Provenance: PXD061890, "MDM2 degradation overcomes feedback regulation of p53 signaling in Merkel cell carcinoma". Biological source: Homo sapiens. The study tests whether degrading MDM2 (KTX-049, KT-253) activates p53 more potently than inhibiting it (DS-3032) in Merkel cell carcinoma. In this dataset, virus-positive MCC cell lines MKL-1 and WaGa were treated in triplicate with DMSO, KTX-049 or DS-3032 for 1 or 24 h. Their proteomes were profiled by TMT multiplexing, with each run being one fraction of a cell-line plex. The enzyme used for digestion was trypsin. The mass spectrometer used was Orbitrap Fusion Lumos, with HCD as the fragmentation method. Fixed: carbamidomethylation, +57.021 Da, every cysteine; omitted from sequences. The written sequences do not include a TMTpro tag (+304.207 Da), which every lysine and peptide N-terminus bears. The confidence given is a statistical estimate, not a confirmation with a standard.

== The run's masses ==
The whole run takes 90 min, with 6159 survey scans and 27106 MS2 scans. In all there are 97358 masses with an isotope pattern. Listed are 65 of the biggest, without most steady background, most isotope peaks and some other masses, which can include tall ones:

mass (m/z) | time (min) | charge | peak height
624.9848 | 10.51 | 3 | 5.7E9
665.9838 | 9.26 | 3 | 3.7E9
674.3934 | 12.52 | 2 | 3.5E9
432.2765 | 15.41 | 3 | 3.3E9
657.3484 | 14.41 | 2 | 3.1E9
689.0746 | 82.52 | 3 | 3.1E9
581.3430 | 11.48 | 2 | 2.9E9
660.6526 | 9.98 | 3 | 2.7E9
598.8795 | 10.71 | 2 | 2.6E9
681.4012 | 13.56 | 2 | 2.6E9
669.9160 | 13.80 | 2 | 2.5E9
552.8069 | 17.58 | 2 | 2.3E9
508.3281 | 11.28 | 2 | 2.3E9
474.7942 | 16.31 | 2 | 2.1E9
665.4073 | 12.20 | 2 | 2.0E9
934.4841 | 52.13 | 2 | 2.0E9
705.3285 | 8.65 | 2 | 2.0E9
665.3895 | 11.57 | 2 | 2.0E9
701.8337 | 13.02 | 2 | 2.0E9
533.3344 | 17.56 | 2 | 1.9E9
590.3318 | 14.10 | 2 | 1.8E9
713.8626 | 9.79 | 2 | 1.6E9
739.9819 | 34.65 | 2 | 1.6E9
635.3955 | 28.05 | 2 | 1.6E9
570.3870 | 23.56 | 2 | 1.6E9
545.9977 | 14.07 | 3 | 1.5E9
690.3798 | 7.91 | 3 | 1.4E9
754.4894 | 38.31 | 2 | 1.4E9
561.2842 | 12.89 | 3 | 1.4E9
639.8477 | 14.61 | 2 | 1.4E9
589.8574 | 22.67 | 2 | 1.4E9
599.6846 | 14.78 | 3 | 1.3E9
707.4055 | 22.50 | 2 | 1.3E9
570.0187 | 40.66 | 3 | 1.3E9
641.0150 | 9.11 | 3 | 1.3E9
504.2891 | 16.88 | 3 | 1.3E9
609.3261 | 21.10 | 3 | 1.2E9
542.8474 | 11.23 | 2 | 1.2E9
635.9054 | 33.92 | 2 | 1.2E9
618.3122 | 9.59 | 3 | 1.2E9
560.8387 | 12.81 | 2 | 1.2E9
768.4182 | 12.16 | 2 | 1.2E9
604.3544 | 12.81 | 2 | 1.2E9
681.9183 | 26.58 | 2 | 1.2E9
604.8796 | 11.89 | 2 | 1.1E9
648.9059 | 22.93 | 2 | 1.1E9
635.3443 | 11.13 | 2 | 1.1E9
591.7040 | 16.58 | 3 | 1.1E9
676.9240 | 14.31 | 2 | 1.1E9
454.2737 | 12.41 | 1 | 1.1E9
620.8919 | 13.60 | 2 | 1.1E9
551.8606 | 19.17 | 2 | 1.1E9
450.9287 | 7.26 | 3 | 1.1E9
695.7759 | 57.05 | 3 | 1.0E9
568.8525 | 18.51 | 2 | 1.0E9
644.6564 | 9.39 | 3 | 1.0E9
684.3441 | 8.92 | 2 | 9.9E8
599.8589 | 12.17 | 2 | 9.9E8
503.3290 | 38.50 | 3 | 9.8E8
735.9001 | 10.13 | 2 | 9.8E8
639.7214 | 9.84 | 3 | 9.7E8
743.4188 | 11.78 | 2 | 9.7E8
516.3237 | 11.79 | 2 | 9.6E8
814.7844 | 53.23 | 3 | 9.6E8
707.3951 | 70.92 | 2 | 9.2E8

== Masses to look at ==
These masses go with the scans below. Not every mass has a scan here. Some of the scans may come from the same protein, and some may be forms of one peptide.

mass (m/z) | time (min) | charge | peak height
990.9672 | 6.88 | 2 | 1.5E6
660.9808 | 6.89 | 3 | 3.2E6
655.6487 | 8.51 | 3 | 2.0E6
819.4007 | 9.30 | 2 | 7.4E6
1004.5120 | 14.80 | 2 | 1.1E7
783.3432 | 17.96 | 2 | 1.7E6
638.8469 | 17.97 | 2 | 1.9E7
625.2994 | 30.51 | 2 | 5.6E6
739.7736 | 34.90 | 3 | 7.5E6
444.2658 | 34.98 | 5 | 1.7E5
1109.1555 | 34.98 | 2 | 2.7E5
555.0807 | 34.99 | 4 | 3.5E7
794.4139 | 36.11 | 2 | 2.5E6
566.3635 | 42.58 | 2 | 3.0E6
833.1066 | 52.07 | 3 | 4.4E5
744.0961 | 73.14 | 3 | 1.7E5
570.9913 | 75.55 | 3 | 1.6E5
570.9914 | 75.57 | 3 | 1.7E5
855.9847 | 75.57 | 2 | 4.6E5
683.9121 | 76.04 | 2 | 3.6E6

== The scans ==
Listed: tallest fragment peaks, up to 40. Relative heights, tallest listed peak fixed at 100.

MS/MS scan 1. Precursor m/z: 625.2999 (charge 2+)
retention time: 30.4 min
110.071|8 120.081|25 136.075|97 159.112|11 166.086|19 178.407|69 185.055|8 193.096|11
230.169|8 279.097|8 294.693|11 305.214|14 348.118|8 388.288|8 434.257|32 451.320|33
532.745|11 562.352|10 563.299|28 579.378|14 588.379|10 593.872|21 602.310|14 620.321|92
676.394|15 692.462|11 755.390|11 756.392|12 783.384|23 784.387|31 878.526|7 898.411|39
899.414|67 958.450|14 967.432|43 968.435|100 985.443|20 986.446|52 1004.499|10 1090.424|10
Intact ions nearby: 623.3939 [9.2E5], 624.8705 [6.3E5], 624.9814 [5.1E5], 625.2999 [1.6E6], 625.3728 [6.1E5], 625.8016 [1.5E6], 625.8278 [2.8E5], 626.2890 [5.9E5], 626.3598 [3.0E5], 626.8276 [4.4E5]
Peak annotations:
m/z 166.09: y1 +F
m/z 434.26: b1 +E
m/z 563.30: b2 +E
m/z 620.32: b3 +G
m/z 783.38: b4 +Y
m/z 898.41: b5 +D
m/z 985.44: b6 +S
m/z 602.31: b3-H2O
m/z 967.43: b6-H2O
m/z 755.39: a4
m/z 279.10: internal YD
m/z 120.08: immonium F
m/z 136.08: immonium Y
m/z 305.21: intact tag
First choice: EEGYDSVF (very high, 99%)

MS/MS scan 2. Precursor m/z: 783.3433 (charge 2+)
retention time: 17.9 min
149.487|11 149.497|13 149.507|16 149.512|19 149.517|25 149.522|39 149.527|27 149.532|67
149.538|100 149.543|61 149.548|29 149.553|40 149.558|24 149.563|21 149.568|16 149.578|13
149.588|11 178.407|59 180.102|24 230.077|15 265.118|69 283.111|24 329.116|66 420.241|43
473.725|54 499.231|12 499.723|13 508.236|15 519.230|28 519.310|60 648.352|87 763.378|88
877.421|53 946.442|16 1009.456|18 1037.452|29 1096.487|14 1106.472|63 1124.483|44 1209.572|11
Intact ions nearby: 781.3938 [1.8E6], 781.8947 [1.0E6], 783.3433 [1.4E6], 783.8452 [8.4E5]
Peak annotations:
m/z 329.12: y2 +M(+15.99)Y
m/z 420.24: b1 +D
m/z 519.31: b2 +V
m/z 648.35: b3 +E
m/z 763.38: b4 +D
m/z 877.42: b5 +N
m/z 1037.45: b6 +C
m/z 1124.48: b7 +S
m/z 265.12: y2-CH4SO
m/z 1106.47: b7-H2O
m/z 1009.46: a6
m/z 1096.49: a7
First choice: DVEDNCSLM(+15.99)Y (very high, 99%)

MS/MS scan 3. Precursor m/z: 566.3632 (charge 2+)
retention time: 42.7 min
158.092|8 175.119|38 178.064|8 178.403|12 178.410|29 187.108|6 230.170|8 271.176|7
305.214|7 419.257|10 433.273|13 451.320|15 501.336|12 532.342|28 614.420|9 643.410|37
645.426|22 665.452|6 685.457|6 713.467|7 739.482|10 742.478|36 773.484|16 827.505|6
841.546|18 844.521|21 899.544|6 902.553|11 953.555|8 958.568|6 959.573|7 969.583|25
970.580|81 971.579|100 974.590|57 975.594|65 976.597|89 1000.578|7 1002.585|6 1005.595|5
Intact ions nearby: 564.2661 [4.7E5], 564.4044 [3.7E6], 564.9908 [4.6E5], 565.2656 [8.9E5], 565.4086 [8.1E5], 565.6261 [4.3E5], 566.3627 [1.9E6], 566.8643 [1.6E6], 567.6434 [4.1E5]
Peak annotations:
m/z 175.12: y1 +R
m/z 713.47: y6
m/z 419.26: b1 +N
m/z 532.34: b2 +L
m/z 645.43: b3 +L
m/z 773.48: b4 +Q
m/z 844.52: b5 +A
m/z 158.09: y1-NH3
m/z 271.18: y2-NH3
m/z 305.21: intact tag
First choice: NLLQALR (very high, 99%)

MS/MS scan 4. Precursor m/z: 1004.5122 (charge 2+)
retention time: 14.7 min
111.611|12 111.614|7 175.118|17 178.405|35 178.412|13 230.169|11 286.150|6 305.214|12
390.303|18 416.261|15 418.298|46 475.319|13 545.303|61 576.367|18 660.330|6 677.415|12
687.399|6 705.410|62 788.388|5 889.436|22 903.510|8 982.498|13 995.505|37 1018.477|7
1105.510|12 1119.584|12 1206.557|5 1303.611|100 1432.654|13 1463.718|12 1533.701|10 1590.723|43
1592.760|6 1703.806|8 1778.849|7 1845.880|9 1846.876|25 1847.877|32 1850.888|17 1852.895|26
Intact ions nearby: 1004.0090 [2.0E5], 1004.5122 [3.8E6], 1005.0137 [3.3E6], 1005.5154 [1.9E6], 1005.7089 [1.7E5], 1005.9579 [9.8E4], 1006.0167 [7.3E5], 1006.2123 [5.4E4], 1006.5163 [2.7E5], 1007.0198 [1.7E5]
Peak annotations:
m/z 175.12: y1 +R
m/z 416.26: y3 +LQ
m/z 545.30: y4 +E
m/z 660.33: y5 +D
m/z 788.39: y6 +Q
m/z 889.44: y7 +T
m/z 1018.48: y8 +E
m/z 1105.51: y9 +S
m/z 1206.56: y10 +T
m/z 1303.61: y11 +P
m/z 1432.65: y12 +E
m/z 1533.70: y13 +T
m/z 1590.72: y14 +G
m/z 418.30: b1 +L
m/z 475.32: b2 +G
m/z 576.37: b3 +T
m/z 705.41: b4 +E
m/z 903.51: b6 +PT
m/z 1119.58: b8 +SE
m/z 1463.72: b11 +TQD
m/z 1592.76: b12 +E
m/z 286.15: y2-NH3
m/z 687.40: b4-H2O
m/z 390.30: a1
m/z 677.42: a4
m/z 995.51: parent-H2O^2
m/z 305.21: intact tag
First choice: LGTEPTSETQDELQR (very high, 99%)

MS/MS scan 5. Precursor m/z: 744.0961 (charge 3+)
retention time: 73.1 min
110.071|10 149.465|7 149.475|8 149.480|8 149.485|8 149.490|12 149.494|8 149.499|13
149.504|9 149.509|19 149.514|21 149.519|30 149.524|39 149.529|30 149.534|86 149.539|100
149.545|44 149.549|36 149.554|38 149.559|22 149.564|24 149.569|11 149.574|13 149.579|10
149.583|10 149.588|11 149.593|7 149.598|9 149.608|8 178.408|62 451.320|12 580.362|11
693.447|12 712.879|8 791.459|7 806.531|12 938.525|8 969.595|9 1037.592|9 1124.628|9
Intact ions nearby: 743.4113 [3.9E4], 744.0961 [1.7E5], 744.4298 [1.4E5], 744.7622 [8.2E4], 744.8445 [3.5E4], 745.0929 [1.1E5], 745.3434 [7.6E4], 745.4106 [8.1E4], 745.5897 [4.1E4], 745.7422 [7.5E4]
Peak annotations:
m/z 451.32: y1 +K
m/z 580.36: y2 +E
m/z 693.45: y3 +L
m/z 806.53: y4 +L
m/z 969.60: y5 +Y
m/z 791.46: b6
m/z 938.53: b7 +F
m/z 1037.59: b8 +V
m/z 1124.63: b9 +S
m/z 712.88: b11^2 +HY
m/z 110.07: immonium H
First choice: SSVVGGFVSHYLLEK (high, 90%)

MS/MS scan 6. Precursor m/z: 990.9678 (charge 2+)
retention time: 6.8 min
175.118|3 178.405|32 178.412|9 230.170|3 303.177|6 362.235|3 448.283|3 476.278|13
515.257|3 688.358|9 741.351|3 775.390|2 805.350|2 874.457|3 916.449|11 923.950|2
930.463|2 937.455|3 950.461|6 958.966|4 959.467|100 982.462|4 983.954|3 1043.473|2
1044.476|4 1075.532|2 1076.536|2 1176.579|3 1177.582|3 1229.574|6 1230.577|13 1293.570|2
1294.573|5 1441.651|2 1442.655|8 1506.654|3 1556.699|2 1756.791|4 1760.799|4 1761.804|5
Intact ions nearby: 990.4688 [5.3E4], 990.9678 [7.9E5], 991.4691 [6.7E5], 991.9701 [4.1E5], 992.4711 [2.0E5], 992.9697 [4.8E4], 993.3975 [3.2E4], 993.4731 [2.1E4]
Peak annotations:
m/z 175.12: y1 +R
m/z 303.18: y2 +Q
m/z 805.35: y6
m/z 1293.57: y11
m/z 362.24: b1 +G
m/z 476.28: b2 +N
m/z 688.36: b4 +PD
m/z 775.39: b5 +S
m/z 874.46: b6 +V
m/z 1075.53: b8 +SN
m/z 1176.58: b9 +T
m/z 515.26: y4-CH4SO
m/z 741.35: y6-CH4SO
m/z 1043.47: y9-CH4SO
m/z 1229.57: y11-CH4SO
m/z 1441.65: y13-CH4SO
m/z 448.28: a2
m/z 958.97: parent-CH4SO^2
m/z 1076.54: b8 13C
m/z 1177.58: b9 13C
First choice: GNPDSVSNTPEM(+15.99)EQR (very high, 99%)

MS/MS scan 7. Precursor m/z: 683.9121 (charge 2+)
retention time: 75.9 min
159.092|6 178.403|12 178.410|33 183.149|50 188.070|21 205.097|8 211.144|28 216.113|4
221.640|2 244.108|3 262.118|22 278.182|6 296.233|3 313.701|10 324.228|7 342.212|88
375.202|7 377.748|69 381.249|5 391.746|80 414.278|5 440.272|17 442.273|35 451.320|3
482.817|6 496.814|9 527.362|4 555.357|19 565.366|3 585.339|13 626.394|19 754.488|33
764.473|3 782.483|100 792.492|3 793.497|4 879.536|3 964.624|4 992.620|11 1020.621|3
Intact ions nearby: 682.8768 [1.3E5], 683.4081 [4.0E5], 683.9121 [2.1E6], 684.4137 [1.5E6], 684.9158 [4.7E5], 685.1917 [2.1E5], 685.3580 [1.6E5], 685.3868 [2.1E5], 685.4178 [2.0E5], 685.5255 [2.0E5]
Peak annotations:
m/z 205.10: y1 +W
m/z 262.12: y2 +G
m/z 375.20: y3 +I
m/z 585.34: y5 +PL
m/z 442.27: b1 +H
m/z 555.36: b2 +L
m/z 626.39: b3 +A
m/z 782.48: b5 +GV
m/z 391.75: b5^2
m/z 879.54: b6 +P
m/z 440.27: b6^2
m/z 992.62: b7 +L
m/z 496.81: b7^2
m/z 244.11: y2-H2O
m/z 764.47: b5-H2O
m/z 414.28: a1
m/z 527.36: a2
m/z 754.49: a5
m/z 964.62: a7
m/z 183.15: internal PL-CO
m/z 211.14: internal PL
m/z 324.23: internal PLI
m/z 381.25: internal PLIG
m/z 159.09: immonium W
First choice: HLAGVPLIGW (very high, 99%)

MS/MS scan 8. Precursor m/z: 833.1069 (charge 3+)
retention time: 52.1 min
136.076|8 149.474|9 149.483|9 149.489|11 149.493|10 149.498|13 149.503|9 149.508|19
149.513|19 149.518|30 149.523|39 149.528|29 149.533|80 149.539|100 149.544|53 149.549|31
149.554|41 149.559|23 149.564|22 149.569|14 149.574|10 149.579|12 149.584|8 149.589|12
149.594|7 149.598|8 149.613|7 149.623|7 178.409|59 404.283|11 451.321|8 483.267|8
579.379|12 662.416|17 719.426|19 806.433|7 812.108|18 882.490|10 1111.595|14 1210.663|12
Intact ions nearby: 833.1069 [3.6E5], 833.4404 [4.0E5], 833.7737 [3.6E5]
Peak annotations:
m/z 451.32: y1 +K
m/z 579.38: y2 +Q
m/z 404.28: b1 +V
m/z 719.43: b4 +LSD
m/z 882.49: b5 +Y
m/z 1111.60: b7 +TQ
m/z 1210.66: b8 +V
m/z 662.42: y3-CH4SO
m/z 136.08: immonium Y
First choice: VLSDYTQVFYNHM(+15.99)QK (high, 90%)

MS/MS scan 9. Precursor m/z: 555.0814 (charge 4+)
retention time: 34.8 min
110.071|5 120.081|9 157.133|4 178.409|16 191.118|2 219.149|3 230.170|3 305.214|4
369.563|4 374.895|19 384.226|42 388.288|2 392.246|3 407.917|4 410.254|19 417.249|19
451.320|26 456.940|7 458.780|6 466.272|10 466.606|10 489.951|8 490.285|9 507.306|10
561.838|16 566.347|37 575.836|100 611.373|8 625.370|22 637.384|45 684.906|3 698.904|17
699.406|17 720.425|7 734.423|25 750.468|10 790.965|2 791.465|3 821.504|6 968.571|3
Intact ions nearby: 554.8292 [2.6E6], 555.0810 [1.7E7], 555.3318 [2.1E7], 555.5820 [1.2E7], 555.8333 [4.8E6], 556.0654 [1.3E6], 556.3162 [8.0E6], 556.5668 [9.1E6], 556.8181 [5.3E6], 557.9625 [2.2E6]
Peak annotations:
m/z 451.32: y1 +K
m/z 566.35: y2 +D
m/z 637.38: y3 +A
m/z 750.47: y4 +I
m/z 821.50: y5 +A
m/z 968.57: y6 +F
m/z 392.25: b1 +S
m/z 410.25: b5^2
m/z 458.78: b6^2 +P
m/z 507.31: b7^2 +P
m/z 575.84: b8^2 +H
m/z 384.23: b8^3
m/z 625.37: b9^2 +V
m/z 417.25: b9^3
m/z 698.90: b10^2 +F
m/z 466.27: b10^3
m/z 734.42: b11^2 +A
m/z 489.95: b11^3
m/z 790.97: b12^2 +I
m/z 110.07: immonium H
m/z 120.08: immonium F
m/z 305.21: intact tag
m/z 466.61: b10^3 13C
m/z 490.29: b11^3 13C
m/z 699.41: b10^2 13C
m/z 791.47: b12^2 13C
First choice: SLGTRPPHVFAIADK (very high, 99%)

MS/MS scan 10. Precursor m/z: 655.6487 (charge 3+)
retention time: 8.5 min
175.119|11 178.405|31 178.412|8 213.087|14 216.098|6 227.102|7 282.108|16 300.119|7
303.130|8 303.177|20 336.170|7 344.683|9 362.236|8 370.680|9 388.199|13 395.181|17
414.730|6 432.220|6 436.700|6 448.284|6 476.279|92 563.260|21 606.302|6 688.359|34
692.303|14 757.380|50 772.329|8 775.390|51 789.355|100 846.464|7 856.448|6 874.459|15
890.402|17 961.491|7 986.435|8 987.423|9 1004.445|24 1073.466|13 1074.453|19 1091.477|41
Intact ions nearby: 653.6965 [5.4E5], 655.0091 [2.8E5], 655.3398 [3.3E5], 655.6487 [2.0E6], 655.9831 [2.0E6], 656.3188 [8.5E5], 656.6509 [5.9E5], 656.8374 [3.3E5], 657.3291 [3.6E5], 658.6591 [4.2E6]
Against scan 6, the neutral mass is about 16.00 Da lighter. Shared peaks include scan 6's b1, b2, b4, b5, b6, y1 and y2. Moved by the same mass: that scan's y6 to 789.36.
Peak annotations:
m/z 175.12: y1 +R
m/z 303.18: y2 +Q
m/z 432.22: y3 +E
m/z 563.26: y4 +M
m/z 692.30: y5 +E
m/z 789.36: y6 +P
m/z 395.18: y6^2
m/z 890.40: y7 +T
m/z 1004.45: y8 +N
m/z 1091.48: y9 +S
m/z 362.24: b1 +G
m/z 476.28: b2 +N
m/z 688.36: b4 +PD
m/z 775.39: b5 +S
m/z 874.46: b6 +V
m/z 961.49: b7 +S
m/z 772.33: y6-NH3
m/z 436.70: y7-H2O^2
m/z 986.44: y8-H2O
m/z 987.42: y8-NH3
m/z 1073.47: y9-H2O
m/z 1074.45: y9-NH3
m/z 757.38: b5-H2O
m/z 856.45: b6-H2O
m/z 448.28: a2
m/z 846.46: a6
m/z 213.09: internal PD
m/z 216.10: internal NT
m/z 227.10: internal PE
m/z 282.11: internal PDS-H2O
m/z 300.12: internal PDS
m/z 303.13: internal SNT
First choice: GNPDSVSNTPEMEQR (very high, 99%)

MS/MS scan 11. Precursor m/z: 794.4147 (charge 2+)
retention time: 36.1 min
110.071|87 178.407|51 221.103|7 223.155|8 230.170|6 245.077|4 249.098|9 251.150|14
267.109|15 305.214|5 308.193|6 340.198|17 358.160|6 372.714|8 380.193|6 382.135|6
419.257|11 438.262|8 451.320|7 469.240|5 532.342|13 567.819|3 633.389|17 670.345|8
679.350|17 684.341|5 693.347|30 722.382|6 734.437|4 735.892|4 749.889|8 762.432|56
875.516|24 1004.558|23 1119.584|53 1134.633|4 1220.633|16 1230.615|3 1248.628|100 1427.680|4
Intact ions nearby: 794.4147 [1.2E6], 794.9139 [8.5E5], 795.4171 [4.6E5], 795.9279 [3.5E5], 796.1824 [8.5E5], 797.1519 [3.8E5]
Peak annotations:
m/z 340.20: y3 +HLA
m/z 469.24: y4 +E
m/z 419.26: b1 +N
m/z 532.34: b2 +L
m/z 633.39: b3 +T
m/z 762.43: b4 +E
m/z 875.52: b5 +L
m/z 1004.56: b6 +E
m/z 1119.58: b7 +D
m/z 1248.63: b8 +E
m/z 693.35: b9^2 +H
m/z 749.89: b10^2 +L
m/z 1230.62: b8-H2O
m/z 684.34: b9-H2O^2
m/z 734.44: a4
m/z 1220.63: a8
m/z 223.16: internal HL-CO
m/z 245.08: internal ED
m/z 249.10: internal EH-H2O
m/z 251.15: internal HL
m/z 267.11: internal EH
m/z 358.16: internal LED
m/z 380.19: internal EHL
m/z 382.14: internal DEH
m/z 110.07: immonium H
m/z 305.21: intact tag
First choice: NLTELEDEHLA (very high, 99%)

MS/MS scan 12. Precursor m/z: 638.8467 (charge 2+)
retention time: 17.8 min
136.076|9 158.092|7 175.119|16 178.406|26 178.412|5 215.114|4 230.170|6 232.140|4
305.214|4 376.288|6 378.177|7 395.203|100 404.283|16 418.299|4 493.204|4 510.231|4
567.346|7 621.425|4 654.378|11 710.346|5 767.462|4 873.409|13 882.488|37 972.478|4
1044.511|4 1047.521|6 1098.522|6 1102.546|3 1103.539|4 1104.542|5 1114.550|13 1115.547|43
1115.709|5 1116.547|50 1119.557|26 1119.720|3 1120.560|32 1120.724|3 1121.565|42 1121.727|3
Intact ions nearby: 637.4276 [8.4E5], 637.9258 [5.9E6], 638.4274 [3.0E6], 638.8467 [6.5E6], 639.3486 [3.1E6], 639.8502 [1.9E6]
Peak annotations:
m/z 175.12: y1 +R
m/z 232.14: y2 +G
m/z 395.20: y3 +Y
m/z 510.23: y4 +D
m/z 710.35: y6 +SI
m/z 873.41: y7 +Y
m/z 404.28: b1 +V
m/z 567.35: b2 +Y
m/z 654.38: b3 +S
m/z 767.46: b4 +I
m/z 882.49: b5 +D
m/z 158.09: y1-NH3
m/z 215.11: y2-NH3
m/z 378.18: y3-NH3
m/z 493.20: y4-NH3
m/z 376.29: a1
m/z 136.08: immonium Y
m/z 305.21: intact tag
First choice: VYSIDYGR (very high, 99%)

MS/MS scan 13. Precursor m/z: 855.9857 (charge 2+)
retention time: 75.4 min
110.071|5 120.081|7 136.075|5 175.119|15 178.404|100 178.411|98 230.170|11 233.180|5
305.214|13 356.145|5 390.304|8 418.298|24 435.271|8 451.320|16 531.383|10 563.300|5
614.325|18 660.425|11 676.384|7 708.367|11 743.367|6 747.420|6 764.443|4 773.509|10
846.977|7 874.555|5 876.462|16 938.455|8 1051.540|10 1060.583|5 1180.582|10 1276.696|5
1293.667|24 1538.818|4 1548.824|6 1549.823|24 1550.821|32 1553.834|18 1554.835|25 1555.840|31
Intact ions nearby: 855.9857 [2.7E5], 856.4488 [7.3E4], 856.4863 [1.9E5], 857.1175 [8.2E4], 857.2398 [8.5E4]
Peak annotations:
m/z 175.12: y1 +R
m/z 435.27: y3 +FL
m/z 708.37: y6 +GSE
m/z 938.46: y8 +TE
m/z 1051.54: y9 +I
m/z 1180.58: y10 +E
m/z 1293.67: y11 +L
m/z 418.30: b1 +L
m/z 531.38: b2 +L
m/z 660.43: b3 +E
m/z 773.51: b4 +I
m/z 874.56: b5 +T
m/z 1276.70: b9
m/z 390.30: a1
m/z 846.98: parent-H2O^2
m/z 120.08: immonium F
m/z 305.21: intact tag
First choice: LLEITEGSEFLR (very high, 99%)

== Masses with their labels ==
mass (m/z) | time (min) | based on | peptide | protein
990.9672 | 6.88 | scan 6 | GNPDSVSNTPEM(+15.99)EQR | NVL
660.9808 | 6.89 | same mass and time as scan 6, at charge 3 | GNPDSVSNTPEM(+15.99)EQR | NVL
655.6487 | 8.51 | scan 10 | GNPDSVSNTPEMEQR | NVL
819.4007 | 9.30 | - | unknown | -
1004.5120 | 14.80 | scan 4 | LGTEPTSETQDELQR | NVL
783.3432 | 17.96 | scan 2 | DVEDNCSLM(+15.99)Y | MYO6
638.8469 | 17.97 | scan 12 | VYSIDYGR | NVL
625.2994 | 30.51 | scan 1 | EEGYDSVF | CMAS
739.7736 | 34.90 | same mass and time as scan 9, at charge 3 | SLGTRPPHVFAIADK | MYO6
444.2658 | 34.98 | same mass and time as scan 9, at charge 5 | SLGTRPPHVFAIADK | MYO6
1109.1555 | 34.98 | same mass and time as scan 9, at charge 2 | SLGTRPPHVFAIADK | MYO6
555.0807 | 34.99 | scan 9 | SLGTRPPHVFAIADK | MYO6
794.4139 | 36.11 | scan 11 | NLTELEDEHLA | NVL
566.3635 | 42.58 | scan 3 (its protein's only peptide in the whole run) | NLLQALR | TATDN2 (rests on one peptide)
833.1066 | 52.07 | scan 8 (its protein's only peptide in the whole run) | VLSDYTQVFYNHM(+15.99)QK | HS3ST1 (rests on one peptide)
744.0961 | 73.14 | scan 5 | SSVVGGFVSHYLLEK | MYO6
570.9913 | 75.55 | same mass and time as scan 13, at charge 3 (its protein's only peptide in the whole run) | LLEITEGSEFLR | ISCA2 (rests on one peptide)
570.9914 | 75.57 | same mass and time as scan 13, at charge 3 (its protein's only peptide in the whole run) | LLEITEGSEFLR | ISCA2 (rests on one peptide)
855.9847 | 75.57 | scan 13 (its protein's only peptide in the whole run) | LLEITEGSEFLR | ISCA2 (rests on one peptide)
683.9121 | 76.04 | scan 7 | HLAGVPLIGW | CMAS

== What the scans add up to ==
- Scans 1 and 7: 2 peptides of N-acylneuraminate cytidylyltransferase (CMAS, Q8NFW8). These scans cover residues 65-74 and 163-170 of its 434 residues.
- Scans 2, 5 and 9: 3 peptides of Unconventional myosin-VI (MYO6, Q9UM54). These scans cover residues 58-67, 119-133 and 218-232 of its 1294 residues.
- Scans 4, 6, 10, 11 and 12: 4 peptides of Nuclear valosin-containing protein-like (NVL, O15381). These scans cover residues 42-49, 74-84, 130-144 and 516-530 of its 856 residues.